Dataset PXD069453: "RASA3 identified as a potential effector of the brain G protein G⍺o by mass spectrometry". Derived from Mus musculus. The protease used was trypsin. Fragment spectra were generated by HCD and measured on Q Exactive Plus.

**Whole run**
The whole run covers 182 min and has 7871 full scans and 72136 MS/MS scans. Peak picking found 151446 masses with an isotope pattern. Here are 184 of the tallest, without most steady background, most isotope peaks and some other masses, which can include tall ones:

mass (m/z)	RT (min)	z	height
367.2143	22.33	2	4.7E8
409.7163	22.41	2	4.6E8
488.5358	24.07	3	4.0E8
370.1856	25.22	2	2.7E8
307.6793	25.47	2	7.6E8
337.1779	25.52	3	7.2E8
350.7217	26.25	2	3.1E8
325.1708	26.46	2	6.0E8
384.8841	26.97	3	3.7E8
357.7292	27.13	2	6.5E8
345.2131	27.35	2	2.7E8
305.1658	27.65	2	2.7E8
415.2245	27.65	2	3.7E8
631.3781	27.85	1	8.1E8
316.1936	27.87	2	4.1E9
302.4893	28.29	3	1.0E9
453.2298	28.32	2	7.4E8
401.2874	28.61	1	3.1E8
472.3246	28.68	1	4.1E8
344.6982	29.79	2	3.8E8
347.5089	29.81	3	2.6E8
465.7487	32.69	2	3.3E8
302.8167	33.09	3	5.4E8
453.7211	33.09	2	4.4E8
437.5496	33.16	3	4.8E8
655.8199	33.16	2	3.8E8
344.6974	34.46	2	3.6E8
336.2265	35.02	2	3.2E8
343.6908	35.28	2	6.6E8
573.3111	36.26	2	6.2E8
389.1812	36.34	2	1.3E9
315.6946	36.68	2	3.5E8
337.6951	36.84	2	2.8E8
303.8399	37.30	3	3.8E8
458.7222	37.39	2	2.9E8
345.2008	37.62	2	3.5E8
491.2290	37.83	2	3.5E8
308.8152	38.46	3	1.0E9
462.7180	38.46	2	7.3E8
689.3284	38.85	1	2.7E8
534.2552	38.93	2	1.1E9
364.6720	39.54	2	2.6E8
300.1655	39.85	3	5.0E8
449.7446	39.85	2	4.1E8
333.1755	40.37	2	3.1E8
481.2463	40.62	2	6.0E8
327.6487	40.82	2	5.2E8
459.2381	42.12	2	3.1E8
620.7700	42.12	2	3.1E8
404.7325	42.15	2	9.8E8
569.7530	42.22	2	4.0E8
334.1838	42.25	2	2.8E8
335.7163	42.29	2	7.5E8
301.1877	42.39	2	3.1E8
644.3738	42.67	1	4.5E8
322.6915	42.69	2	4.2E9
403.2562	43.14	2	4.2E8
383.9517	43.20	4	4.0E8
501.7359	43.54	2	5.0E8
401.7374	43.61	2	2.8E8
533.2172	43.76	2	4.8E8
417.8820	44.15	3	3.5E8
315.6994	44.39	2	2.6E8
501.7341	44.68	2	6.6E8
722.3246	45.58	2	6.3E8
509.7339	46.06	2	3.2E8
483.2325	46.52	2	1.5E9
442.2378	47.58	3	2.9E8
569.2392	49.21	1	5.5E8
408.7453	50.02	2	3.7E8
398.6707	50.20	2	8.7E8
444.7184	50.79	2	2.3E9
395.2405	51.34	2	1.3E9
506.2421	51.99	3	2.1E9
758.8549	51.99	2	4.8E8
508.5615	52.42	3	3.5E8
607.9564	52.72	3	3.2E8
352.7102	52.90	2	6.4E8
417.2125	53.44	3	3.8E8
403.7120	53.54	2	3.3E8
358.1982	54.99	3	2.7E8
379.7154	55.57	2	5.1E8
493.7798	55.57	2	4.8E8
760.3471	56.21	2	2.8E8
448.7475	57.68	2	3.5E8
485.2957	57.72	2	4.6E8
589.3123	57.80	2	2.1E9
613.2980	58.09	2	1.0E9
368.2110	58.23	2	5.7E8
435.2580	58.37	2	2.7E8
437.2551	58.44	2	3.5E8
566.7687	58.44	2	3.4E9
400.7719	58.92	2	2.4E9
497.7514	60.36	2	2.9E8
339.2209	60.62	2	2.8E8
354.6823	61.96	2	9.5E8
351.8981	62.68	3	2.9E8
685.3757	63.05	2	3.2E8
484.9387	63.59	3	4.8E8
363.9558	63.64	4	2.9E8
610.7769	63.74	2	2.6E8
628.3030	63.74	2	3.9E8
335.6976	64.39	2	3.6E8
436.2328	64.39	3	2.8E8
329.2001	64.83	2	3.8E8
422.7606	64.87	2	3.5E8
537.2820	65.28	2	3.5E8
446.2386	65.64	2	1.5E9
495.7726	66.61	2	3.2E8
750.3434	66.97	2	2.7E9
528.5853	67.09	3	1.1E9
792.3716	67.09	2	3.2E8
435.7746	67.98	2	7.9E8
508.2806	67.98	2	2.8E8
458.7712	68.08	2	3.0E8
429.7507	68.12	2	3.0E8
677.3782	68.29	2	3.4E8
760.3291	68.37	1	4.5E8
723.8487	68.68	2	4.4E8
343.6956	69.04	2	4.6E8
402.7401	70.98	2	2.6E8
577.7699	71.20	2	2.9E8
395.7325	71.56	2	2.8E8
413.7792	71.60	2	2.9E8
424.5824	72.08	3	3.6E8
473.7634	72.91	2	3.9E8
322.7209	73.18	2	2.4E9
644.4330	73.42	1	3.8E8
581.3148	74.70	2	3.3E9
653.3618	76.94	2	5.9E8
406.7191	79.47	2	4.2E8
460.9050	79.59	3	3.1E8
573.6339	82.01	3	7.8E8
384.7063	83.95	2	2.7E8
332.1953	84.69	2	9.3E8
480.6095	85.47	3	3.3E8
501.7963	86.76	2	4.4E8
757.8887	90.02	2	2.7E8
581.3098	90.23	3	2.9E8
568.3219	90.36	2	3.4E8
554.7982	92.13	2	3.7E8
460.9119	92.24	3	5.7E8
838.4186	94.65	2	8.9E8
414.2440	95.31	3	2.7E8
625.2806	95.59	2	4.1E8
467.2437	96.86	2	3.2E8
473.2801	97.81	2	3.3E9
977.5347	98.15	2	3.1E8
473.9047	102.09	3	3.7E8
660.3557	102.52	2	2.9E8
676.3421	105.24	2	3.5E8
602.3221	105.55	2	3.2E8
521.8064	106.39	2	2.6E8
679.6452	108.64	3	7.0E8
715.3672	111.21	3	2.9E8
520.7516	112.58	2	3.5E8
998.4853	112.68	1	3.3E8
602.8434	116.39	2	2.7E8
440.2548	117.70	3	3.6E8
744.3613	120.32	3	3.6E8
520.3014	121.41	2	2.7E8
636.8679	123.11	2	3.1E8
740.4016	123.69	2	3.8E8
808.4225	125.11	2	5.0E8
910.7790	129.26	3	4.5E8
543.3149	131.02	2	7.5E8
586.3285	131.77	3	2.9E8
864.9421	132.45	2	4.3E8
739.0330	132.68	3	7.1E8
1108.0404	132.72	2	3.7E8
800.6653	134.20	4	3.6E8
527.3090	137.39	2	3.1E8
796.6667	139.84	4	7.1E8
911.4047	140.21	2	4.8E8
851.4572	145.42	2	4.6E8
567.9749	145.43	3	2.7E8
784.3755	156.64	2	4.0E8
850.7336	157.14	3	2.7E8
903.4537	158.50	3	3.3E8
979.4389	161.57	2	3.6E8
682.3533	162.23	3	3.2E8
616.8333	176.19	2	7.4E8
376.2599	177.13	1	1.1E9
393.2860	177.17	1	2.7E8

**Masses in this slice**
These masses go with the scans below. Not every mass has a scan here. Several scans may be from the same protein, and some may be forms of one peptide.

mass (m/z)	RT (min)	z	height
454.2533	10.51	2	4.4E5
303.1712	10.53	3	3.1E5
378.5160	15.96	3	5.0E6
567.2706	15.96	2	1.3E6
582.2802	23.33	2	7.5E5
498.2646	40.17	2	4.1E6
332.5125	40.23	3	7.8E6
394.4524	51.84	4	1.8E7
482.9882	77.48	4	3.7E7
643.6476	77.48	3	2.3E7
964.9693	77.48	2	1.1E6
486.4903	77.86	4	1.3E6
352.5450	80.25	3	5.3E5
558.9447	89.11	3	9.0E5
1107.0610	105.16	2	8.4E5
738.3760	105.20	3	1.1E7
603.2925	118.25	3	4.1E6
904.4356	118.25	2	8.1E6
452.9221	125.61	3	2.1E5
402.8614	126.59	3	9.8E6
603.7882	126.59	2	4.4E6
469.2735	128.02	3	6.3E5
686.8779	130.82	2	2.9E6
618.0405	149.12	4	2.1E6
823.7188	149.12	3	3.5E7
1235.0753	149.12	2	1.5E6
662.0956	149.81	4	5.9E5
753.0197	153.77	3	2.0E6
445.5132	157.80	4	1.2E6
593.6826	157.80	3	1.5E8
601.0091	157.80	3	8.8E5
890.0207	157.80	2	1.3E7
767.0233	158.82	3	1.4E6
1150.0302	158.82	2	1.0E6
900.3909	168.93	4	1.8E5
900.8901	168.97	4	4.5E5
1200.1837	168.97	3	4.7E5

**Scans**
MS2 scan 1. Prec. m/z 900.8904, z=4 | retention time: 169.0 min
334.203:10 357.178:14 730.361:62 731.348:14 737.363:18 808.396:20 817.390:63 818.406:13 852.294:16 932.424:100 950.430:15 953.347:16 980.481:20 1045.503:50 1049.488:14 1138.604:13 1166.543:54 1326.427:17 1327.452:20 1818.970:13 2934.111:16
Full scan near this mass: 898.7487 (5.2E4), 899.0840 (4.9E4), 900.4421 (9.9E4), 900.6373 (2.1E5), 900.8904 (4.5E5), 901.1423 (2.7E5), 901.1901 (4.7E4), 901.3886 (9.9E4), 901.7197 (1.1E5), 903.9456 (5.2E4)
What each peak is: 730.361 -> y6 | 817.390 -> y7 | 932.424 -> y8 | 1045.503 -> y9 | 852.294 -> b6 | 953.347 -> b7 | 357.178 -> y6-NH3 2+ | 950.430 -> y17-NH3 2+
Candidate peptides:
1. EHFC[Carbamidomethyl]DYTEDELNEILNGMDEVLDSPEDLEK selected as M+2: low
2. EHFC[Carbamidomethyl]DYTEDELNEILN[Deamidated]GMDEVLDSPEDLEK selected as M+1: very low
A deamidated peptide is hard to tell from a heavier isotope of the unmodified one.
Protein: Ankyrin-2 (Ank2, Q8C8R3), if the peptide is right

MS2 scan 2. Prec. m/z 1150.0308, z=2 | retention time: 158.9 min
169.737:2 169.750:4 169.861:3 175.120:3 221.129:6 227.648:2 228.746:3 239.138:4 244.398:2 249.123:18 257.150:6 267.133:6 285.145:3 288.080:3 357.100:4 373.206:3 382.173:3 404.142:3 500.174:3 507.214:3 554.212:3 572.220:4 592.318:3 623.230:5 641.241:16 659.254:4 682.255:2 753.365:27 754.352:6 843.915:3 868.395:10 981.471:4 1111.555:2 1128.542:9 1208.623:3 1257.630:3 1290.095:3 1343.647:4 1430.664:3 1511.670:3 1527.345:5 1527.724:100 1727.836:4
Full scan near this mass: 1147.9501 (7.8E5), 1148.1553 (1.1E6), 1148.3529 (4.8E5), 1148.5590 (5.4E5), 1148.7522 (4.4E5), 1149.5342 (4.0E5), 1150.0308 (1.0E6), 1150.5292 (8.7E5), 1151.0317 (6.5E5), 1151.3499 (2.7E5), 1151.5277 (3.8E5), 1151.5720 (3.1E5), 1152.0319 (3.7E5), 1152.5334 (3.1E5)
What each peak is: 175.120 -> y1 | 753.365 -> y6 | 868.395 -> y7 | 981.471 -> y8 | 1128.542 -> y9 | 1343.647 -> y11 | 1430.664 -> y12 | 1527.724 -> y13 | 1727.836 -> y15 | 285.145 -> b2 | 572.220 -> b5 | 659.254 -> b6 | 267.133 -> b2-H2O | 554.212 -> b5-H2O | 641.241 -> b6-H2O | 257.150 -> a2 | 288.080 -> GDD internal
Candidate peptides:
1. [Acetyl]-ELGDDSLPSSQFLDGMNYLR: high
Protein: Ankyrin-2 (Ank2, Q8C8R3)

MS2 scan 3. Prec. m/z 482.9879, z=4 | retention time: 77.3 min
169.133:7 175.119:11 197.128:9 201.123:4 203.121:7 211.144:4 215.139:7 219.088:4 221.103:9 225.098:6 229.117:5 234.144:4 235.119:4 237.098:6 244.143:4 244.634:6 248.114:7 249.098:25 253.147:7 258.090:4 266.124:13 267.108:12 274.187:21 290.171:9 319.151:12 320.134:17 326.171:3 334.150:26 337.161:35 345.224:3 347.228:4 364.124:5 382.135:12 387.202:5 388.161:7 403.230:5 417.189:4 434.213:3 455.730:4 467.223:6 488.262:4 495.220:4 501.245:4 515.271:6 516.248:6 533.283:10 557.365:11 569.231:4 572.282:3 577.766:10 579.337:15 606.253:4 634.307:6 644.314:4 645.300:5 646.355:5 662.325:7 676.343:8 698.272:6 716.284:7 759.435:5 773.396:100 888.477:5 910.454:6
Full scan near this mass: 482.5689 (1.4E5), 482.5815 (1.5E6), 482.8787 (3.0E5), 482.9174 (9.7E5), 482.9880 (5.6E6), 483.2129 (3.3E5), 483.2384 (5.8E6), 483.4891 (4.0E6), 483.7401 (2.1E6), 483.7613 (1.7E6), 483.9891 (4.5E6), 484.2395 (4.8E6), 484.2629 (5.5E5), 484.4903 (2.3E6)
What each peak is: 175.119 -> y1 | 274.187 -> y2 | 403.230 -> y3 | 676.343 -> y5 | 773.396 -> y6 | 387.202 -> y6 2+ | 910.454 -> y7 | 455.730 -> y7 2+ | 577.766 -> y9 2+ | 634.307 -> y10 2+ | 266.124 -> b2 | 337.161 -> b3 | 434.213 -> b4 | 533.283 -> b5 | 662.325 -> b6 | 248.114 -> b2-H2O | 249.098 -> b2-NH3 | 319.151 -> b3-H2O | 320.134 -> b3-NH3 | 417.189 -> b4-NH3 | 515.271 -> b5-H2O | 644.314 -> b6-H2O | 645.300 -> b6-NH3 | 169.133 -> PV-CO internal | 197.128 -> PV internal | 201.123 -> VE-CO internal | 229.117 -> VE internal | 235.119 -> HP internal | 258.090 -> PC[Carbamidomethyl] internal | 267.108 -> EH internal | 326.171 -> PVE internal | 364.124 -> DEH-H2O internal | 382.135 -> DEH internal | 495.220 -> IDEH internal
Candidate peptides:
1. QHAPVEIDEHPC[Carbamidomethyl]IEVR: very high
Protein: Ankyrin-2 (Ank2, Q8C8R3)
Probably co-isolated: SHYLADSDPLISK/3 at m/z 482.58, with 225.098 -> b2 | 234.144 -> y2 | 347.228 -> y3 | 388.161 -> b3 | 501.245 -> b4 | 557.365 -> y5 | 572.282 -> b5

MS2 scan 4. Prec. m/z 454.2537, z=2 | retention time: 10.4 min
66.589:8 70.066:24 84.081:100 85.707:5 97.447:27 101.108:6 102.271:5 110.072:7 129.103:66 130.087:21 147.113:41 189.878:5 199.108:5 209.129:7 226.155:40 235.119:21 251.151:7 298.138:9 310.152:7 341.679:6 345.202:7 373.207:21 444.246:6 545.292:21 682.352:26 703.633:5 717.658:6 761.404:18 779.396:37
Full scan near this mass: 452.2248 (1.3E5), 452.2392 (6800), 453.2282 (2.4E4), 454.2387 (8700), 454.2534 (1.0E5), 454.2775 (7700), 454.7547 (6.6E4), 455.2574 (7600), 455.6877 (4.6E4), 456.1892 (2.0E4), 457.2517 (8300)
What each peak is: 147.113 -> y1 | 373.207 -> y3 | 444.246 -> y4 | 545.292 -> y5 | 682.352 -> y6 | 341.679 -> y6 2+ | 779.396 -> y7 | 226.155 -> b2 | 761.404 -> b7 | 129.103 -> y1-H2O | 130.087 -> y1-NH3 | 209.129 -> b2-NH3 | 345.202 -> b3-H2O | 101.108 -> a1 | 235.119 -> PH internal | 298.138 -> APE internal | 310.152 -> HTA internal | 70.066 -> P immonium | 84.081 -> K-NH3 immonium | 110.072 -> H immonium
Candidate peptides:
1. KPHTAPEK: very high
Protein: Ankyrin-2 (Ank2, Q8C8R3)

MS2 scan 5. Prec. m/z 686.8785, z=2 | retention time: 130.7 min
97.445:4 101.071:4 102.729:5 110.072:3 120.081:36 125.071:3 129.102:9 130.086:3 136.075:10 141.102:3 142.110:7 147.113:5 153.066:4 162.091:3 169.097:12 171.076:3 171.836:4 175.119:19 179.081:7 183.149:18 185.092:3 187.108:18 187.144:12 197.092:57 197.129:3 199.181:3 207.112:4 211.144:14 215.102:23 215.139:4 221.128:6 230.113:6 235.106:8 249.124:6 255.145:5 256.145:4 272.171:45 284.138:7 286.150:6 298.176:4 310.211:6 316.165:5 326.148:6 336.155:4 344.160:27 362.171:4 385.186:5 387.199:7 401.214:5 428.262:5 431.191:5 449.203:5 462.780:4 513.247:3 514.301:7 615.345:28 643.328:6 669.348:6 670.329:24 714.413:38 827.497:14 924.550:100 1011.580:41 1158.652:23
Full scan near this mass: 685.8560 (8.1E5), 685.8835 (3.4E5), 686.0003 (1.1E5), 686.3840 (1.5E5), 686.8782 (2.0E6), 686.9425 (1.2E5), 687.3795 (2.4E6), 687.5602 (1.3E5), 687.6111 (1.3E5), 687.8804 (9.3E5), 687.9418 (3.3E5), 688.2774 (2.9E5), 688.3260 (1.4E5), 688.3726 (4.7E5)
What each peak is: 175.119 -> y1 | 272.171 -> y2 | 401.214 -> y3 | 514.301 -> y4 | 615.345 -> y5 | 714.413 -> y6 | 827.497 -> y7 | 924.550 -> y8 | 462.780 -> y8 2+ | 1011.580 -> y9 | 1158.652 -> y10 | 215.102 -> b2 | 362.171 -> b3 | 449.203 -> b4 | 255.145 -> y2-NH3 | 197.092 -> b2-H2O | 344.160 -> b3-H2O | 431.191 -> b4-H2O | 187.108 -> a2 | 183.149 -> PI-CO internal | 185.092 -> SP internal | 187.144 -> TL-CO internal | 197.129 -> TL-H2O internal | 207.112 -> FS-CO internal | 211.144 -> PI internal | 215.139 -> TL internal | 221.128 -> TF-CO internal | 235.106 -> FS internal | 249.124 -> TF internal | 298.176 -> SPI internal | 310.211 -> PIV internal | 336.155 -> TFS internal | 120.081 -> F immonium
Candidate peptides:
1. [Acetyl]-ATFSPIVTLEPR: high
Protein: Ankyrin-2 (Ank2, Q8C8R3)

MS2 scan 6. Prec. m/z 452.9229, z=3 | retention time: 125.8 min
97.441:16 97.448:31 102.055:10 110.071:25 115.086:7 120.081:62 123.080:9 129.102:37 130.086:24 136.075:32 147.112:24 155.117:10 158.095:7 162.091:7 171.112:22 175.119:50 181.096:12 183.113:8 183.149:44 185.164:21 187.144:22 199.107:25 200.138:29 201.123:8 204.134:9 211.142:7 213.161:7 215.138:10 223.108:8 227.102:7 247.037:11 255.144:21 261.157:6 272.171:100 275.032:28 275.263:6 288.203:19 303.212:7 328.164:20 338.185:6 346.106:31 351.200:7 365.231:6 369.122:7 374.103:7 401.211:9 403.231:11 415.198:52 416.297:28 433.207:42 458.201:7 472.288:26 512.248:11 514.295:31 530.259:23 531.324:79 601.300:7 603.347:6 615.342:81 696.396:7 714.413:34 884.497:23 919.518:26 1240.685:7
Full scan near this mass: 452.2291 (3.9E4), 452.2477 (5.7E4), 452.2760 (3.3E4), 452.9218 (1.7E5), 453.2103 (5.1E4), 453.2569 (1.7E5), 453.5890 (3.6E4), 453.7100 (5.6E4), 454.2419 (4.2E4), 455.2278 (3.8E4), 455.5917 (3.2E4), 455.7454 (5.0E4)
Relative to scan 5, this peptide measures about 16.00 Da lighter. Recurring here: scan 5's y1, y2, y3, y4, y5 and y6. Shifted by that mass: that scan's b2 to 199.107, b4 to 433.207.
What each peak is: 175.119 -> y1 | 272.171 -> y2 | 401.211 -> y3 | 514.295 -> y4 | 615.342 -> y5 | 714.413 -> y6 | 199.107 -> b2 | 433.207 -> b4 | 530.259 -> b5 | 255.144 -> y2-NH3 | 696.396 -> y6-H2O | 181.096 -> b2-H2O | 328.164 -> b3-H2O | 415.198 -> b4-H2O | 512.248 -> b5-H2O | 171.112 -> a2 | 183.113 -> VT-H2O internal | 183.149 -> PI-CO internal | 185.164 -> IV-CO internal | 187.144 -> TL-CO internal | 201.123 -> VT internal | 211.142 -> PI internal | 213.161 -> IV internal | 215.138 -> TL internal | 227.102 -> EP internal | 102.055 -> E immonium | 120.081 -> F immonium
Candidate peptides:
1. [Delta:H(2)C(2)]-ATFSPIVTLEPR: high
Protein: Ankyrin-2 (Ank2, Q8C8R3)

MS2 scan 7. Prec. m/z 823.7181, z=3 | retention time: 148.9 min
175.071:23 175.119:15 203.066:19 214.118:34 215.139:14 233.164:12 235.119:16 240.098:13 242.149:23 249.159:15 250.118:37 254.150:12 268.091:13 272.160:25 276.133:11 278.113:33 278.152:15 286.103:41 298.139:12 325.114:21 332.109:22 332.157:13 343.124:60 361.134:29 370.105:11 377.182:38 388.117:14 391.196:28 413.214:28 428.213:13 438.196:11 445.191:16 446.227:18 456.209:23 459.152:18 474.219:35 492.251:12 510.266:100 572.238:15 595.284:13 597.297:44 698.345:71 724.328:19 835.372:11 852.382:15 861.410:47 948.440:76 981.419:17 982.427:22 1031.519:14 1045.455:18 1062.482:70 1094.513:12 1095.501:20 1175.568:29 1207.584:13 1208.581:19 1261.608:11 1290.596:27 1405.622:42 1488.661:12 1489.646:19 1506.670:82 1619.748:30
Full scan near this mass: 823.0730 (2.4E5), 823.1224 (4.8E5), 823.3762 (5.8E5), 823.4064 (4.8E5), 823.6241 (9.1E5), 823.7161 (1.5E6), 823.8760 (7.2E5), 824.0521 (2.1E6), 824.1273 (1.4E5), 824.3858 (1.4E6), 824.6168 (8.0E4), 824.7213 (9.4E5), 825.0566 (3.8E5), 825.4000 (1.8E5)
What each peak is: 413.214 -> y3 | 510.266 -> y4 | 597.297 -> y5 | 698.345 -> y6 | 861.410 -> y7 | 948.440 -> y8 | 1062.482 -> y9 | 1175.568 -> y10 | 1290.596 -> y11 | 1405.622 -> y12 | 1506.670 -> y13 | 1619.748 -> y14 | 203.066 -> b2 | 361.134 -> b4 | 474.219 -> b5 | 492.251 -> y4-H2O | 1045.455 -> y9-NH3 | 1488.661 -> y13-H2O | 1489.646 -> y13-NH3 | 286.103 -> b3-H2O | 343.124 -> b4-H2O | 456.209 -> b5-H2O | 175.071 -> a2 | 446.227 -> a5 | 214.118 -> VN internal | 215.139 -> LT internal | 235.119 -> PH internal | 250.118 -> NY-CO internal | 254.150 -> TGL-H2O internal | 272.160 -> TGL internal | 278.113 -> NY internal | 332.109 -> TDD internal | 377.182 -> VNY internal | 391.196 -> NYL internal | 445.191 -> LTDD internal
Candidate peptides:
1. DSTGLVNYLTDDLNSYTSPHEK: very high
Protein: Ankyrin-2 (Ank2, Q8C8R3)

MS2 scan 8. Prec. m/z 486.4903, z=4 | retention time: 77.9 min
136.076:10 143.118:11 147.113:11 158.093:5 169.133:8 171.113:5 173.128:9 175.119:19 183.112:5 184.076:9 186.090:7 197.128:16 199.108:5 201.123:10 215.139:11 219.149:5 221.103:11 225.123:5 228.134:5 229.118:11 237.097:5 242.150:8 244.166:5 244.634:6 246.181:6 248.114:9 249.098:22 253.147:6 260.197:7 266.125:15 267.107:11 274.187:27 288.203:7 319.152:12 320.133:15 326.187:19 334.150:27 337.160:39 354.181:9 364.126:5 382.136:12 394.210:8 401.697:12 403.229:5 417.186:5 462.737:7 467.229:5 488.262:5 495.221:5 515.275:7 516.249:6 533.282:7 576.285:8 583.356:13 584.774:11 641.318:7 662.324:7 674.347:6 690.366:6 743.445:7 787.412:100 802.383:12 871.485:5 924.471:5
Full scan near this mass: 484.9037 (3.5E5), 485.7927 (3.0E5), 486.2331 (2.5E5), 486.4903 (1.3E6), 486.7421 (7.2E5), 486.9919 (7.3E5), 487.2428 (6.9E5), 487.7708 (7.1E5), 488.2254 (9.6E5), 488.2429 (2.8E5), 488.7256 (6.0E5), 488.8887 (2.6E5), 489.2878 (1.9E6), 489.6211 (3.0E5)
Compared with scan 3, this peptide measures about 14.01 Da heavier. The peaks in common include scan 3's b2, b3, b5, b6, y1, y2 and y3. Moved by the same mass, divided by the ion's charge: scan 3's y5 to 690.366, y6 to 787.412, y6 2+ to 394.210, y7 to 924.471, y7 2+ to 462.737.
What each peak is: 175.119 -> y1 | 274.187 -> y2 | 403.229 -> y3 | 690.366 -> y5 | 787.412 -> y6 | 394.210 -> y6 2+ | 924.471 -> y7 | 462.737 -> y7 2+ | 584.774 -> y9 2+ | 641.318 -> y10 2+ | 266.125 -> b2 | 337.160 -> b3 | 533.282 -> b5 | 662.324 -> b6 | 158.093 -> y1-NH3 | 248.114 -> b2-H2O | 249.098 -> b2-NH3 | 319.152 -> b3-H2O | 320.133 -> b3-NH3 | 417.186 -> b4-NH3 | 515.275 -> b5-H2O | 169.133 -> PV-CO internal | 197.128 -> PV internal | 201.123 -> VE-CO internal | 229.118 -> VE internal | 267.107 -> EH internal | 364.126 -> DEH-H2O internal | 382.136 -> DEH internal | 495.221 -> IDEH internal | 516.249 -> C[Propionamide]IEV internal
Candidate peptides:
1. QHAPVEIDEHPC[Propionamide]IEVR: moderate
Protein: Ankyrin-2 (Ank2, Q8C8R3), if the peptide is right

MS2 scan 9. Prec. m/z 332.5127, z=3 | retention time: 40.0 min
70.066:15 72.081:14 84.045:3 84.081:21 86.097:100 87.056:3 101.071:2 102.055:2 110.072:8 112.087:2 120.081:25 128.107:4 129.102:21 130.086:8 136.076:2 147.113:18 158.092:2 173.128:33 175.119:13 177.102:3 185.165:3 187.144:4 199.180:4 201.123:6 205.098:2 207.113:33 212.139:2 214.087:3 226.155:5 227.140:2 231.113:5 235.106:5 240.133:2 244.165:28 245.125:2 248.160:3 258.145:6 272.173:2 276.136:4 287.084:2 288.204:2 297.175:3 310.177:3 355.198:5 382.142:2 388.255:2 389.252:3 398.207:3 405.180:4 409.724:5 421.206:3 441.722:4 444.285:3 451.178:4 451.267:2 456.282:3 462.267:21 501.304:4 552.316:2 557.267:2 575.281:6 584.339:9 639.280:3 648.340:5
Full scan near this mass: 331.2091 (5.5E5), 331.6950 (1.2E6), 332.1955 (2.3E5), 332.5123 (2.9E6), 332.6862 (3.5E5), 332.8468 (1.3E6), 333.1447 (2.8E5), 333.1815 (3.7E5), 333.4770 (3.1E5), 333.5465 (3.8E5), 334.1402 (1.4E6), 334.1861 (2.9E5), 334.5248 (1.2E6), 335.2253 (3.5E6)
What each peak is: 147.113 -> y1 | 244.165 -> y2 | 501.304 -> y4 | 648.340 -> y5 | 398.207 -> y6 2+ | 441.722 -> y7 2+ | 201.123 -> b2 | 129.102 -> y1-H2O | 130.086 -> y1-NH3 | 226.155 -> y2-H2O | 227.140 -> y2-NH3 | 355.198 -> y3-H2O | 584.339 -> y5-CH4SO | 409.724 -> y7-CH4SO 2+ | 173.128 -> a2 | 207.113 -> SF-CO internal | 235.106 -> SF internal | 240.133 -> KE-H2O internal | 258.145 -> KE internal | 276.136 -> M[Oxidation]K internal | 382.142 -> SFM[Oxidation] internal | 405.180 -> M[Oxidation]KE internal | 70.066 -> P immonium | 84.045 -> E-H2O immonium | 84.081 -> K-NH3 immonium | 86.097 -> L/I immonium | 102.055 -> E immonium | 120.081 -> F immonium
Candidate peptides:
1. LSFM[Oxidation]KEPK: very high
Protein: Ankyrin-2 (Ank2, Q8C8R3)

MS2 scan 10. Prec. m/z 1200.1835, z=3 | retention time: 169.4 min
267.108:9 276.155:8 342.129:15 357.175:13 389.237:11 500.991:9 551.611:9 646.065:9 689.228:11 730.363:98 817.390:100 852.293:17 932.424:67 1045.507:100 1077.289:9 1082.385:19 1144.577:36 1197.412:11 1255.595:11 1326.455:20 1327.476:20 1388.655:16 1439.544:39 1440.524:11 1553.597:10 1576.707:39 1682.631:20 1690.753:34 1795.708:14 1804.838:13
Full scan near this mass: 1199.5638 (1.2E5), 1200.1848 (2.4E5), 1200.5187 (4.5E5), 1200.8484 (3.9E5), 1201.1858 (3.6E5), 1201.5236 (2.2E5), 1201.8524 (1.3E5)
What each peak is: 276.155 -> y2 | 389.237 -> y3 | 730.363 -> y6 | 817.390 -> y7 | 932.424 -> y8 | 1045.507 -> y9 | 1144.577 -> y10 | 1388.655 -> y12 | 1576.707 -> y14 | 1690.753 -> y15 | 267.108 -> b2 | 689.228 -> b5 | 852.293 -> b6 | 1082.385 -> b8 | 1197.412 -> b9 | 1326.455 -> b10 | 1439.544 -> b11 | 1553.597 -> b12 | 1682.631 -> b13 | 1795.708 -> b14 | 357.175 -> y6-NH3 2+ | 1255.595 -> y11-H2O | 342.129 -> PED internal
Candidate peptides:
1. EHFC[Carbamidomethyl]DYTEDELNEILNGMDEVLDSPEDLEK: very high
Protein: Ankyrin-2 (Ank2, Q8C8R3)

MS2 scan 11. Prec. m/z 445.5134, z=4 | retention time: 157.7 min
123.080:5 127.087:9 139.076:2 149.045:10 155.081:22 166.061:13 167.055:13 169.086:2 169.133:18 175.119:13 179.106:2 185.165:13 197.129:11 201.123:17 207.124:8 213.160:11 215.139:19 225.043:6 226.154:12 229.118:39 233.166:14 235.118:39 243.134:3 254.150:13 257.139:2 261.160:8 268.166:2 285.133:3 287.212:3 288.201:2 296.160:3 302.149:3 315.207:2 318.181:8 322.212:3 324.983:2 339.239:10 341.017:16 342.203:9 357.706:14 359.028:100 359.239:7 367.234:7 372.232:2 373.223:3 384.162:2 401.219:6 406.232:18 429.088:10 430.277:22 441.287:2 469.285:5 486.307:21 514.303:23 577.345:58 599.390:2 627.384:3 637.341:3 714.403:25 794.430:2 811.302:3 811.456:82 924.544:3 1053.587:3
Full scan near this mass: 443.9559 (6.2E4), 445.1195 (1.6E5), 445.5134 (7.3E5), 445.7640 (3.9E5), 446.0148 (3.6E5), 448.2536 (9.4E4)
What each peak is: 175.119 -> y1 | 288.201 -> y2 | 359.239 -> y3 | 430.277 -> y4 | 577.345 -> y5 | 714.403 -> y6 | 357.706 -> y6 2+ | 811.456 -> y7 | 406.232 -> y7 2+ | 924.544 -> y8 | 1053.587 -> y9 | 261.160 -> b2 | 318.181 -> b3 | 514.303 -> b5 | 627.384 -> b6 | 794.430 -> y7-NH3 | 233.166 -> a2 | 486.307 -> a5 | 599.390 -> a6 | 254.150 -> GPV internal | 268.166 -> LGP internal | 342.203 -> IVE internal | 367.234 -> LGPV internal | 637.341 -> PHFAAL internal
Candidate peptides:
1. FLGPVIVEIPHFAALR: very high
Protein: Ankyrin-2 (Ank2, Q8C8R3)

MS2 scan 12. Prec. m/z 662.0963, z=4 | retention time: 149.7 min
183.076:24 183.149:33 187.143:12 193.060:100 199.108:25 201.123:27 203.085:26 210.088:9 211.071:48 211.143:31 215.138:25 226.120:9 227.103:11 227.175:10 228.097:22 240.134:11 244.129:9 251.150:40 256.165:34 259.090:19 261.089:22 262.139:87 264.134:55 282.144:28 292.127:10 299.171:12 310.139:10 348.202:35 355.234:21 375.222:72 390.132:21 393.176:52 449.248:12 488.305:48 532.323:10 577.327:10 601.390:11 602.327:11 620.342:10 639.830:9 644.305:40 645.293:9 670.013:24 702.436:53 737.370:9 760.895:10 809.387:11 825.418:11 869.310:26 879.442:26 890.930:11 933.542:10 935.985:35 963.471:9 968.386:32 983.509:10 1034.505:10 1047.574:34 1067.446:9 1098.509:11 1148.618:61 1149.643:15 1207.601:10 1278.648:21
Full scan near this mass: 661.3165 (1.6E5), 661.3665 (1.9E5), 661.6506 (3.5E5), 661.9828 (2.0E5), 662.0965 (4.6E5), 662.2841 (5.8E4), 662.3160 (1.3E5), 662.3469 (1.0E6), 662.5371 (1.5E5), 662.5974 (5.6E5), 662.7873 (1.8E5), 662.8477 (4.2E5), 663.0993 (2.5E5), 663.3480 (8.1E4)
What each peak is: 262.139 -> y2 | 375.222 -> y3 | 488.305 -> y4 | 601.390 -> y5 | 702.436 -> y6 | 1047.574 -> y9 | 1148.618 -> y10 | 879.442 -> y16 2+ | 935.985 -> y17 2+ | 670.013 -> y18 3+ | 228.097 -> b2 | 244.129 -> y2-H2O | 210.088 -> b2-H2O | 211.071 -> b2-NH3 | 310.139 -> b3-NH3 | 620.342 -> b6-H2O | 963.471 -> b18-H2O 2+ | 299.171 -> a3 | 348.202 -> PLH internal | 449.248 -> TPLH internal | 532.323 -> PLHLA internal
Candidate peptides:
1. [Acetyl]-QGVTPLHLASQEGHTDMVTLLLDK: very low
Protein: Ankyrin-2 (Ank2, Q8C8R3), if the peptide is right

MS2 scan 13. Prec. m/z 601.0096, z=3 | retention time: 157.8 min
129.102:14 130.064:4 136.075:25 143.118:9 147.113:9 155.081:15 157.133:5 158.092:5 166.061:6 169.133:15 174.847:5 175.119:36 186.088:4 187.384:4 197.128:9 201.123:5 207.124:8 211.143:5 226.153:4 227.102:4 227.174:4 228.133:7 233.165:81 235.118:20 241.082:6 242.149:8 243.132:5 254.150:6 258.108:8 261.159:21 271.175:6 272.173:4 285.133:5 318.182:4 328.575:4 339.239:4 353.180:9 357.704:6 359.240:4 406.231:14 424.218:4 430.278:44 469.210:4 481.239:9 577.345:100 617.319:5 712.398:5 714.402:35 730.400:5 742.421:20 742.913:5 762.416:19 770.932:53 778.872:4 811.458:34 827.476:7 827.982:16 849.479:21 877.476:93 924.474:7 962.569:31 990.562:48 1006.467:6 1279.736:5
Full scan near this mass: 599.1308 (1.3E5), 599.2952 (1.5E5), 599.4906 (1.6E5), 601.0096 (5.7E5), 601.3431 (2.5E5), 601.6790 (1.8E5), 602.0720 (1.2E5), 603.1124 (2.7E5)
Relative to scan 11, the neutral mass is about 21.98 Da heavier. Recurring here: scan 11's y1, y3, y4, y5, y6, y6 2+, y7 and y7 2+.
What each peak is: 175.119 -> y1 | 359.240 -> y3 | 430.278 -> y4 | 577.345 -> y5 | 714.402 -> y6 | 357.704 -> y6 2+ | 811.458 -> y7 | 406.231 -> y7 2+ | 742.421 -> y13 2+ | 770.932 -> y14 2+ | 827.476 -> y15 2+ | 261.159 -> b2 | 318.182 -> b3 | 877.476 -> b8 | 990.562 -> b9 | 158.092 -> y1-NH3 | 271.175 -> y2-NH3 | 762.416 -> y14-NH3 2+ | 233.165 -> a2 | 849.479 -> a8 | 962.569 -> a9 | 155.081 -> GP internal | 169.133 -> PV-CO internal | 197.128 -> PV internal | 207.124 -> PH-CO internal | 211.143 -> IP internal | 235.118 -> PH internal | 254.150 -> GPV internal | 285.133 -> HF internal
Candidate peptides:
1. FLGPVIVEIPHFAALR with a sodium ion in place of a proton (+21.982 Da); the site is not settled: high
Protein: Ankyrin-2 (Ank2, Q8C8R3)

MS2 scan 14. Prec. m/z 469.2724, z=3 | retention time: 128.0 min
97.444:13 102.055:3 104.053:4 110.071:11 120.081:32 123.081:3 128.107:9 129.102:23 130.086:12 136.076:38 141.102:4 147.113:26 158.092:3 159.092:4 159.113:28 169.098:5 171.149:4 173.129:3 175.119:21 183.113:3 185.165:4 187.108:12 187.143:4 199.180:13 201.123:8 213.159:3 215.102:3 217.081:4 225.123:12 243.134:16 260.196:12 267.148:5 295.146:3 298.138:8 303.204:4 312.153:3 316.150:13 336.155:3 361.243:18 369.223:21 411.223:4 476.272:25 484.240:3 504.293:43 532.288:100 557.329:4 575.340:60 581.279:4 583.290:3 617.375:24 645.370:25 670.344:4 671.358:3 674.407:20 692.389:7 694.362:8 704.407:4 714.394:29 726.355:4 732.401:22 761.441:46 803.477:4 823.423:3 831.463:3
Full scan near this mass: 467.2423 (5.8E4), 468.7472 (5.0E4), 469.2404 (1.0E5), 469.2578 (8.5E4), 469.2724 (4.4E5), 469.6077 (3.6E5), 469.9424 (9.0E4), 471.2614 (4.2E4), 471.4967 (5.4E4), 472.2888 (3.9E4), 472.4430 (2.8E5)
What each peak is: 147.113 -> y1 | 260.196 -> y2 | 361.243 -> y3 | 476.272 -> y4 | 575.340 -> y5 | 674.407 -> y6 | 761.441 -> y7 | 369.223 -> b3 | 532.288 -> b4 | 645.370 -> b5 | 732.401 -> b6 | 831.463 -> b7 | 129.102 -> y1-H2O | 130.086 -> y1-NH3 | 557.329 -> y5-H2O | 714.394 -> b6-H2O | 504.293 -> a4 | 617.375 -> a5 | 704.407 -> a6 | 803.477 -> a7 | 159.113 -> SV-CO internal | 169.098 -> SV-H2O internal | 173.129 -> IS-CO internal | 183.113 -> IS-H2O internal | 187.108 -> SV internal | 201.123 -> IS internal | 215.102 -> VD internal | 217.081 -> DT internal | 298.138 -> VDT-H2O internal | 316.150 -> VDT internal | 136.076 -> Y immonium
Candidate peptides:
1. [Acetyl]-RLGYISVVDTLK: high
Protein: Ankyrin-2 (Ank2, Q8C8R3) (or a close relative)

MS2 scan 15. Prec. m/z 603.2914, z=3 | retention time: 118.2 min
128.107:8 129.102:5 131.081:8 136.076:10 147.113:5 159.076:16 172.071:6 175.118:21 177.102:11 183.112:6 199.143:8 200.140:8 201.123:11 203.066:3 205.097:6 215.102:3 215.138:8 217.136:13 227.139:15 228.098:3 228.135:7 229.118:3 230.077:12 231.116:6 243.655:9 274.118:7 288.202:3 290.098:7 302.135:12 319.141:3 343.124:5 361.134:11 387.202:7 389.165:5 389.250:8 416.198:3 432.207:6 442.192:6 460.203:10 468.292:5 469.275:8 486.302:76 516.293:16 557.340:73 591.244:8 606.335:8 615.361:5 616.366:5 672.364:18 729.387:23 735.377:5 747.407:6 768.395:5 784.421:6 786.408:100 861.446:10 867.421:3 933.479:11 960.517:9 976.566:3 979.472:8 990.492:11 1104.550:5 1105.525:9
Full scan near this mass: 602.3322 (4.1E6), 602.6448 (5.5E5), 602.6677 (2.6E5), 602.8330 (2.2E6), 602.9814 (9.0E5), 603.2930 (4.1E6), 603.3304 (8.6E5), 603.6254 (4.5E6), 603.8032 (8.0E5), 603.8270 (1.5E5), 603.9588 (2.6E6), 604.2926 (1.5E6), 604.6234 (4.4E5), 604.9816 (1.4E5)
What each peak is: 175.118 -> y1 | 288.202 -> y2 | 389.250 -> y3 | 486.302 -> y4 | 243.655 -> y4 2+ | 557.340 -> y5 | 672.364 -> y6 | 729.387 -> y7 | 786.408 -> y8 | 933.479 -> y9 | 990.492 -> y10 | 1104.550 -> y11 | 159.076 -> b2 | 361.134 -> b4 | 460.203 -> b5 | 591.244 -> b6 | 468.292 -> y4-H2O | 469.275 -> y4-NH3 | 768.395 -> y8-H2O | 228.098 -> b3-H2O | 343.124 -> b4-H2O | 442.192 -> b5-H2O | 131.081 -> a2 | 432.207 -> a5 | 172.071 -> NG internal | 177.102 -> GF-CO internal | 200.140 -> LN-CO internal | 203.066 -> SD internal | 205.097 -> GF internal | 215.102 -> DV internal | 215.138 -> TL internal | 228.135 -> LN internal | 230.077 -> GGD internal | 231.116 -> VM internal | 290.098 -> SSD internal | 302.135 -> SDV internal | 319.141 -> NGF internal | 389.165 -> SSDV internal | 416.198 -> MLNG internal
Candidate peptides:
1. ASSDVMLNGFGGDAPTLR: very high
Protein: Ankyrin-2 (Ank2, Q8C8R3)

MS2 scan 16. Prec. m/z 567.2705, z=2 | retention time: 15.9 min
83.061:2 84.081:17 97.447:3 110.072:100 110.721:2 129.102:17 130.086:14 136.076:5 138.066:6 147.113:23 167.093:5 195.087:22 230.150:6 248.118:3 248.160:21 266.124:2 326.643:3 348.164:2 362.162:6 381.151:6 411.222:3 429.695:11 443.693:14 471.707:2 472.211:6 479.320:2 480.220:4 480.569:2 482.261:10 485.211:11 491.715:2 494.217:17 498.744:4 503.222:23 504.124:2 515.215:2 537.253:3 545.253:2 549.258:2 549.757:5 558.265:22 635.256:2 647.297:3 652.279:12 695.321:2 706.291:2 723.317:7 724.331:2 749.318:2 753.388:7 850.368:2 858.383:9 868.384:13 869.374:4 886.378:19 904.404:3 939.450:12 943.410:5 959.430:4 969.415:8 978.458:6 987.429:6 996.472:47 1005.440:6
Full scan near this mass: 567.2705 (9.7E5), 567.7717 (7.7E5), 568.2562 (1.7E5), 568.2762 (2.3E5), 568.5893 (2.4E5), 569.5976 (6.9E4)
What each peak is: 147.113 -> y1 | 248.160 -> y2 | 411.222 -> y3 | 482.261 -> y4 | 753.388 -> y6 | 939.450 -> y8 | 996.472 -> y9 | 498.744 -> y9 2+ | 195.087 -> b2 | 266.124 -> b3 | 381.151 -> b4 | 537.253 -> b5 | 652.279 -> b6 | 326.643 -> b6 2+ | 723.317 -> b7 | 362.162 -> b7 2+ | 886.378 -> b8 | 443.693 -> b8 2+ | 987.429 -> b9 | 494.217 -> b9 2+ | 129.102 -> y1-H2O | 130.086 -> y1-NH3 | 230.150 -> y2-H2O | 978.458 -> y9-H2O | 635.256 -> b6-NH3 | 706.291 -> b7-NH3 | 969.415 -> b9-H2O | 485.211 -> b9-H2O 2+ | 167.093 -> a2 | 695.321 -> a7 | 858.383 -> a8 | 959.430 -> a9 | 558.265 -> prec-H2O 2+ | 84.081 -> K-NH3 immonium | 110.072 -> H immonium | 136.076 -> Y immonium
Candidate peptides:
1. HGADRDAYTK: very high
Protein: Ankyrin-2 (Ank2, Q8C8R3)

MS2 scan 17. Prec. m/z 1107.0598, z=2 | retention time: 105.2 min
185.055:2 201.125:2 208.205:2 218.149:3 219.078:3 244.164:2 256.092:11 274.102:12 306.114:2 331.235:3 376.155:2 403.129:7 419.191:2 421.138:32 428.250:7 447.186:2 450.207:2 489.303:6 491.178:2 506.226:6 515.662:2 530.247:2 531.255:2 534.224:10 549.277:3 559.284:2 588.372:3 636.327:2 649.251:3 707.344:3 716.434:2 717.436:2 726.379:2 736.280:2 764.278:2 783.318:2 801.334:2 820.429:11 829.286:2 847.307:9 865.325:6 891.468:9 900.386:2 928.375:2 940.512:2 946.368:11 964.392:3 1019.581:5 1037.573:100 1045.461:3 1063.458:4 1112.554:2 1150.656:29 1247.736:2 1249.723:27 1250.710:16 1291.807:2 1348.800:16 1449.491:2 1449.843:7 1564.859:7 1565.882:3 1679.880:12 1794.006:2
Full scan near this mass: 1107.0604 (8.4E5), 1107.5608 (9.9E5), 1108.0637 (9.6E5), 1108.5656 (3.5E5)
What each peak is: 218.149 -> y2 | 331.235 -> y3 | 489.303 -> y5 | 588.372 -> y6 | 716.434 -> y7 | 940.512 -> y9 | 1037.573 -> y10 | 1150.656 -> y11 | 1249.723 -> y12 | 1348.800 -> y13 | 1449.843 -> y14 | 1564.859 -> y15 | 1679.880 -> y16 | 274.102 -> b3 | 421.138 -> b4 | 534.224 -> b5 | 649.251 -> b6 | 764.278 -> b7 | 865.325 -> b8 | 964.392 -> b9 | 1063.458 -> b10 | 201.125 -> y2-NH3 | 185.055 -> b2-H2O | 256.092 -> b3-H2O | 403.129 -> b4-H2O | 847.307 -> b8-H2O | 946.368 -> b9-H2O | 1045.461 -> b10-H2O | 506.226 -> a5 | 736.280 -> a7 | 219.078 -> AM[Oxidation] internal | 306.114 -> SAM[Oxidation] internal | 376.155 -> M[Oxidation]ID internal | 450.207 -> PSHQ internal | 491.178 -> M[Oxidation]IDD internal | 549.277 -> PSHQV internal
Candidate peptides:
1. DSAM[Oxidation]IDDTVVIPSHQVSALAK: very high
Protein: Ankyrin-2 (Ank2, Q8C8R3)

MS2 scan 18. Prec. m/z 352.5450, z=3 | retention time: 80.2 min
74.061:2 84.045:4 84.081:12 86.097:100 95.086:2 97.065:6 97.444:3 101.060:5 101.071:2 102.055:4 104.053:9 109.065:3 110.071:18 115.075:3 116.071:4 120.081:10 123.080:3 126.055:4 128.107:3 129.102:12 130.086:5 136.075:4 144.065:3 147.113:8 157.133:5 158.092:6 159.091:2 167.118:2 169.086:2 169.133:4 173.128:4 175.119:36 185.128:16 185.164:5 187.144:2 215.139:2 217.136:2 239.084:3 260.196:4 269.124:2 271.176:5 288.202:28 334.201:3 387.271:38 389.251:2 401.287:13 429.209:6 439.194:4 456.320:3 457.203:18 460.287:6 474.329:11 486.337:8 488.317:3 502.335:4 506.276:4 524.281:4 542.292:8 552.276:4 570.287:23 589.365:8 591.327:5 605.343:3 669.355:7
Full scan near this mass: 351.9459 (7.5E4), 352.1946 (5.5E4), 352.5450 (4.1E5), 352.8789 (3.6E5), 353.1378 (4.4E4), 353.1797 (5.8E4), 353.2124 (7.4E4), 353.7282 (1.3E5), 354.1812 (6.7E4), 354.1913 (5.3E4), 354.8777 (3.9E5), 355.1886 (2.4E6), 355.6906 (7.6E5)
What each peak is: 175.119 -> y1 | 288.202 -> y2 | 387.271 -> y3 | 486.337 -> y4 | 457.203 -> b3 | 570.287 -> b4 | 669.355 -> b5 | 158.092 -> y1-NH3 | 271.176 -> y2-NH3 | 439.194 -> b3-H2O | 552.276 -> b4-H2O | 144.065 -> a1 | 429.209 -> a3 | 542.292 -> a4 | 84.045 -> E-H2O immonium | 86.097 -> L/I immonium | 102.055 -> E immonium
Candidate peptides:
1. [Acetyl]-ERELVVLR: very low
Protein: Ankyrin-2 (Ank2, Q8C8R3), if the peptide is right

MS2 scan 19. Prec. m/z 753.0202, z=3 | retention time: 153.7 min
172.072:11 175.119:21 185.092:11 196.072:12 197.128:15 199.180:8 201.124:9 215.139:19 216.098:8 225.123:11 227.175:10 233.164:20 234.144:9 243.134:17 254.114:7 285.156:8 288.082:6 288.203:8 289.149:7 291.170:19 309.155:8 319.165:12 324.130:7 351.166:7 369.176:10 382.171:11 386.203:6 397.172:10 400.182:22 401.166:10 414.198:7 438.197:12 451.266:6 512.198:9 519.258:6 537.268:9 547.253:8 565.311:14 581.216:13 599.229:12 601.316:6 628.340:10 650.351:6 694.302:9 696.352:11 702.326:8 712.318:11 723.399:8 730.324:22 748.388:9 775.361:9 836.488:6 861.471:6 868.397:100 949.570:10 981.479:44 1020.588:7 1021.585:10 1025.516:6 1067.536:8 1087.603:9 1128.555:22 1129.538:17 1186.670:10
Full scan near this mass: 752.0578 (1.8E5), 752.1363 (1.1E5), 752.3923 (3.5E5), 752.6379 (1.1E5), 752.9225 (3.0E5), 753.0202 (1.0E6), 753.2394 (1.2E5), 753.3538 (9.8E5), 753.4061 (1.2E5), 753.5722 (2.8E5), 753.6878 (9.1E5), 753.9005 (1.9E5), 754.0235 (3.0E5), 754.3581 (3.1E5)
Against scan 2, this peptide measures about 42.01 Da lighter. Shared peaks include scan 2's y1, y7, y8 and y9. Shifted by that mass: that scan's b2 to 243.134.
What each peak is: 175.119 -> y1 | 288.203 -> y2 | 451.266 -> y3 | 565.311 -> y4 | 696.352 -> y5 | 868.397 -> y7 | 981.479 -> y8 | 1128.555 -> y9 | 243.134 -> b2 | 730.324 -> b7 | 225.123 -> b2-H2O | 397.172 -> b4-H2O | 512.198 -> b5-H2O | 599.229 -> b6-H2O | 712.318 -> b7-H2O | 215.139 -> a2 | 702.326 -> a7 | 185.092 -> PS internal | 201.124 -> SL internal | 216.098 -> SQ internal | 288.082 -> GDD internal | 400.182 -> PSSQ internal | 401.166 -> LGDD internal | 547.253 -> PSSQF internal
Candidate peptides:
1. ELGDDSLPSSQFLDGMNYLR: very high
Protein: Ankyrin-2 (Ank2, Q8C8R3)

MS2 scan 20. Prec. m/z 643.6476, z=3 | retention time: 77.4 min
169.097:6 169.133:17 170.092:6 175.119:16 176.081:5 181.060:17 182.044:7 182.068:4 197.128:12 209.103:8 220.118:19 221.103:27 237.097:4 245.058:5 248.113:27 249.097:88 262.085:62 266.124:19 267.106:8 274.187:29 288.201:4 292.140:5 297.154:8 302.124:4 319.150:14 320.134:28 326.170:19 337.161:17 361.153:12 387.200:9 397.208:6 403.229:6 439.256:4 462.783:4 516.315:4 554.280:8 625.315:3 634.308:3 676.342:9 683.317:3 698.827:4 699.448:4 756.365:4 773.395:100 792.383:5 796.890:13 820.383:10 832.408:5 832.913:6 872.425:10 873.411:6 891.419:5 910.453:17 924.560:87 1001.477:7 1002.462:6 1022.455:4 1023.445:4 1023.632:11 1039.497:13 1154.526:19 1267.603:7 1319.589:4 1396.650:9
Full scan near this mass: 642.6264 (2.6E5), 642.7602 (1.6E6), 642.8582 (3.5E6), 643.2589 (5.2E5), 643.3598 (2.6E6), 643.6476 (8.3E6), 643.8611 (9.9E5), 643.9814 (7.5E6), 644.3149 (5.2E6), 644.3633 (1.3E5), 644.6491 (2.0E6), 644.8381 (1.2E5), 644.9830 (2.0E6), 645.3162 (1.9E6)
Same neutral mass as scan 3, in a different charge state and at about the same time. The peaks in common include scan 3's y1, y2, y3, y5, y6, y6 2+, y7 and y10 2+.
What each peak is: 175.119 -> y1 | 274.187 -> y2 | 403.229 -> y3 | 516.315 -> y4 | 676.342 -> y5 | 773.395 -> y6 | 387.200 -> y6 2+ | 910.453 -> y7 | 1039.497 -> y8 | 1154.526 -> y9 | 1267.603 -> y10 | 634.308 -> y10 2+ | 1396.650 -> y11 | 698.827 -> y11 2+ | 796.890 -> y13 2+ | 832.408 -> y14 2+ | 266.124 -> b2 | 337.161 -> b3 | 756.365 -> y6-NH3 | 248.113 -> b2-H2O | 249.097 -> b2-NH3 | 319.150 -> b3-H2O | 320.134 -> b3-NH3 | 872.425 -> b8-H2O | 873.411 -> b8-NH3 | 169.097 -> AP internal | 169.133 -> PV-CO internal | 197.128 -> PV internal | 209.103 -> HA internal | 267.106 -> EH internal | 326.170 -> PVE internal | 397.208 -> APVE internal | 439.256 -> PVEI internal | 554.280 -> PVEID internal | 832.913 -> y14 2+ 13C
Candidate peptides:
1. QHAPVEIDEHPC[Carbamidomethyl]IEVR: very high
Protein: Ankyrin-2 (Ank2, Q8C8R3)

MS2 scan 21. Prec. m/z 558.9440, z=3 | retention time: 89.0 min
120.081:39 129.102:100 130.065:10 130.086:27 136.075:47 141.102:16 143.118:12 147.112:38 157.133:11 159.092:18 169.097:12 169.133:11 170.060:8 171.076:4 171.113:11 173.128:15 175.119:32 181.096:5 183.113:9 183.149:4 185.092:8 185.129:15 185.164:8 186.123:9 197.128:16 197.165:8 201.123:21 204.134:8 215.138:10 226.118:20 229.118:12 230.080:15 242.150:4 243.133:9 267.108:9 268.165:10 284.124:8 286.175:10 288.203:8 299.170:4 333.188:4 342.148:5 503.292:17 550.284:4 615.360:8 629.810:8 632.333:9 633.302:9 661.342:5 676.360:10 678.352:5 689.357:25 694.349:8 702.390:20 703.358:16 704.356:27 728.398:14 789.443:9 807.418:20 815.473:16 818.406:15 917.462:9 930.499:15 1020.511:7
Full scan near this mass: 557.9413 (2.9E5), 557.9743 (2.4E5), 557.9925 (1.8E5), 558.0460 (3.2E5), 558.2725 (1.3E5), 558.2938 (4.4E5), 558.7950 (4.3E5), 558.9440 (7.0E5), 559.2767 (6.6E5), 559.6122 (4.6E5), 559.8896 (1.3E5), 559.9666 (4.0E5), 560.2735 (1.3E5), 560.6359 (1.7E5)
What each peak is: 175.119 -> y1 | 333.188 -> y3 | 503.292 -> y5 | 632.333 -> y6 | 689.357 -> y7 | 818.406 -> y8 | 917.462 -> y9 | 629.810 -> y12 2+ | 185.129 -> b2 | 286.175 -> b3 | 268.165 -> b3-H2O | 157.133 -> a2
Candidate peptides:
1. LATMPPM[Oxidation]VEGEGLASR: high
Protein: Ankyrin-2 (Ank2, Q8C8R3)

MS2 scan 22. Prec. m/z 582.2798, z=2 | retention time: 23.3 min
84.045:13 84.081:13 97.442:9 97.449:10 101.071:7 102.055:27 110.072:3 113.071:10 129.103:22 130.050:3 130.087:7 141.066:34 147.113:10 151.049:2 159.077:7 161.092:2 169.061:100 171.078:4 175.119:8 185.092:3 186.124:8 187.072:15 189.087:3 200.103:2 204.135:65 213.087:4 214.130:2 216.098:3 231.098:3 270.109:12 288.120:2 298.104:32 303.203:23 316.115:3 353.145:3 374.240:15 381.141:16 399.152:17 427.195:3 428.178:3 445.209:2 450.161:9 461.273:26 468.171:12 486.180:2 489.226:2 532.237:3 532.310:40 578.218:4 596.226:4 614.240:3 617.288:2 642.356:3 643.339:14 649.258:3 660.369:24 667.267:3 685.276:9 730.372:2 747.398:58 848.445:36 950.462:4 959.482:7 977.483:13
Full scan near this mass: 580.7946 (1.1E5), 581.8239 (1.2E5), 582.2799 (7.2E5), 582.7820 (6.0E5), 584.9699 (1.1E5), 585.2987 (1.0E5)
What each peak is: 147.113 -> y1 | 204.135 -> y2 | 303.203 -> y3 | 374.240 -> y4 | 461.273 -> y5 | 532.310 -> y6 | 660.369 -> y7 | 747.398 -> y8 | 848.445 -> y9 | 977.483 -> y10 | 130.050 -> b1 | 187.072 -> b2 | 316.115 -> b3 | 129.103 -> y1-H2O | 130.087 -> y1-NH3 | 186.124 -> y2-H2O | 642.356 -> y7-H2O | 643.339 -> y7-NH3 | 730.372 -> y8-NH3 | 959.482 -> y10-H2O | 169.061 -> b2-H2O | 298.104 -> b3-H2O | 399.152 -> b4-H2O | 486.180 -> b5-H2O | 614.240 -> b6-H2O | 685.276 -> b7-H2O | 102.055 -> a1 | 159.077 -> a2 | 288.120 -> a3 | 161.092 -> TS-CO internal | 171.078 -> TS-H2O internal | 189.087 -> TS internal | 200.103 -> QA internal | 213.087 -> ET-H2O internal | 216.098 -> SQ internal | 231.098 -> ET internal | 84.045 -> E-H2O immonium | 84.081 -> K-NH3 immonium | 101.071 -> Q immonium
Candidate peptides:
1. [Acetyl]-SGETSQASAVGK: high
Protein: Ankyrin-2 (Ank2, Q8C8R3)

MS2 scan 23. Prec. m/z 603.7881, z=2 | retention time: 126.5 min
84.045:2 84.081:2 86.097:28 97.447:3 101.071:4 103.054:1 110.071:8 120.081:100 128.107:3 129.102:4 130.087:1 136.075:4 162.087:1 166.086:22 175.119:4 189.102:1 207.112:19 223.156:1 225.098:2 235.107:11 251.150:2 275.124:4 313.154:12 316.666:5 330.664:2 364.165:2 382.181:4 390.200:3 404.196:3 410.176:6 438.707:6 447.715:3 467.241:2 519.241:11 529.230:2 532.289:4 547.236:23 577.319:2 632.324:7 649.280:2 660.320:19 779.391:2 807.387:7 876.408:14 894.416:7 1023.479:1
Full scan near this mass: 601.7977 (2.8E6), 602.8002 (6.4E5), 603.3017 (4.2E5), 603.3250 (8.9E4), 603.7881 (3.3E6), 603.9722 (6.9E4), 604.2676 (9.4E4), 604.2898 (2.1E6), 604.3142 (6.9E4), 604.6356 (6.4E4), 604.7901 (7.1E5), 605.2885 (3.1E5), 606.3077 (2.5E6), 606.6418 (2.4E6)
What each peak is: 166.086 -> y1 | 313.154 -> y2 | 410.176 -> b4 | 547.236 -> b5 | 660.320 -> b6 | 330.664 -> b6 2+ | 807.387 -> b7 | 404.196 -> b7 2+ | 894.416 -> b8 | 447.715 -> b8 2+ | 779.391 -> y6-H2O | 390.200 -> y6-H2O 2+ | 529.230 -> b5-H2O | 876.408 -> b8-H2O | 438.707 -> b8-H2O 2+ | 1023.479 -> b9-H2O | 382.181 -> a4 | 519.241 -> a5 | 632.324 -> a6 | 207.112 -> FS-CO internal | 223.156 -> HI-CO internal | 235.107 -> FS internal | 251.150 -> HI internal | 275.124 -> HH internal | 84.045 -> Q-NH3 immonium | 86.097 -> L/I immonium | 101.071 -> Q immonium | 110.071 -> H immonium | 120.081 -> F immonium
Candidate peptides:
1. SGQHHIFSFF: very high
Protein: Ankyrin-2 (Ank2, Q8C8R3)

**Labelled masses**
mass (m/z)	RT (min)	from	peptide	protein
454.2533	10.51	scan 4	KPHTAPEK	Ank2
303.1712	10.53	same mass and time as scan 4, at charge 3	KPHTAPEK	Ank2
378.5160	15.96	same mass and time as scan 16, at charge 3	HGADRDAYTK	Ank2
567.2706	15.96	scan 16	HGADRDAYTK	Ank2
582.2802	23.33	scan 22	[Acetyl]-SGETSQASAVGK	Ank2
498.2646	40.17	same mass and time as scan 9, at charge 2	LSFM[Oxidation]KEPK	Ank2
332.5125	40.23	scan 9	LSFM[Oxidation]KEPK	Ank2
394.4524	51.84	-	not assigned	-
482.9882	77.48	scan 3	QHAPVEIDEHPC[Carbamidomethyl]IEVR	Ank2
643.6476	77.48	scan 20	QHAPVEIDEHPC[Carbamidomethyl]IEVR	Ank2
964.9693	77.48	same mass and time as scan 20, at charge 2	QHAPVEIDEHPC[Carbamidomethyl]IEVR	Ank2
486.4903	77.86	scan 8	QHAPVEIDEHPC[Propionamide]IEVR (uncertain)	Ank2, if the peptide is right
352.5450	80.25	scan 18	[Acetyl]-ERELVVLR (only a guess)	Ank2, if the peptide is right
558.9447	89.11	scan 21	LATMPPM[Oxidation]VEGEGLASR	Ank2
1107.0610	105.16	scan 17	DSAM[Oxidation]IDDTVVIPSHQVSALAK	Ank2
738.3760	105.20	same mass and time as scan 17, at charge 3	DSAM[Oxidation]IDDTVVIPSHQVSALAK	Ank2
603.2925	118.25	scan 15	ASSDVMLNGFGGDAPTLR	Ank2
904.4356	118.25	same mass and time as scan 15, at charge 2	ASSDVMLNGFGGDAPTLR	Ank2
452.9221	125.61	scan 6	[Delta:H(2)C(2)]-ATFSPIVTLEPR	Ank2
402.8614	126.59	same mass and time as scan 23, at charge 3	SGQHHIFSFF	Ank2
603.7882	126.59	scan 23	SGQHHIFSFF	Ank2
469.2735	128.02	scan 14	[Acetyl]-RLGYISVVDTLK	Ank2 (or a close relative)
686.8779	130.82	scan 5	[Acetyl]-ATFSPIVTLEPR	Ank2
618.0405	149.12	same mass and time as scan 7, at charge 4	DSTGLVNYLTDDLNSYTSPHEK	Ank2
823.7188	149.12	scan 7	DSTGLVNYLTDDLNSYTSPHEK	Ank2
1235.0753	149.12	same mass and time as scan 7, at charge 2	DSTGLVNYLTDDLNSYTSPHEK	Ank2
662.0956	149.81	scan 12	[Acetyl]-QGVTPLHLASQEGHTDMVTLLLDK (only a guess)	Ank2, if the peptide is right
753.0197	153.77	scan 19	ELGDDSLPSSQFLDGMNYLR	Ank2
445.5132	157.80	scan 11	FLGPVIVEIPHFAALR	Ank2
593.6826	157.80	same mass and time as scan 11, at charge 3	FLGPVIVEIPHFAALR	Ank2
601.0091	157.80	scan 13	FLGPVIVEIPHFAALR with a sodium ion in place of a proton (+21.982 Da) (unlocalised)	Ank2
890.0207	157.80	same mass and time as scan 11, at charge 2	FLGPVIVEIPHFAALR	Ank2
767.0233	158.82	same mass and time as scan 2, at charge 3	[Acetyl]-ELGDDSLPSSQFLDGMNYLR	Ank2
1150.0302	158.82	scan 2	[Acetyl]-ELGDDSLPSSQFLDGMNYLR	Ank2
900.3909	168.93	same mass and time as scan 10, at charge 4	EHFC[Carbamidomethyl]DYTEDELNEILNGMDEVLDSPEDLEK	Ank2
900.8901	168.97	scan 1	EHFC[Carbamidomethyl]DYTEDELNEILNGMDEVLDSPEDLEK selected as M+2 (only a guess)	Ank2, if the peptide is right
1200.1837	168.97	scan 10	EHFC[Carbamidomethyl]DYTEDELNEILNGMDEVLDSPEDLEK	Ank2

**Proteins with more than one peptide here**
- Scans 2, 3, 4, 5, 6, 7, 9, 10, 11, 13, 14, 15, 16, 17, 19, 20, 21, 22 and 23: 15 peptides of Ankyrin-2 (Ank2, Q8C8R3). These scans cover residues 717-726, 803-814, 869-888, 918-938, 1014-1029, 1040-1055, 1074-1103, 1181-1192, 1209-1226, 1362-1371, 1395-1402, 1571-1586 and 1598-1639 of its 3898 residues. 1 of the peptides could also come from a close relative. Scans 1, 8, 12 and 18 may belong here too.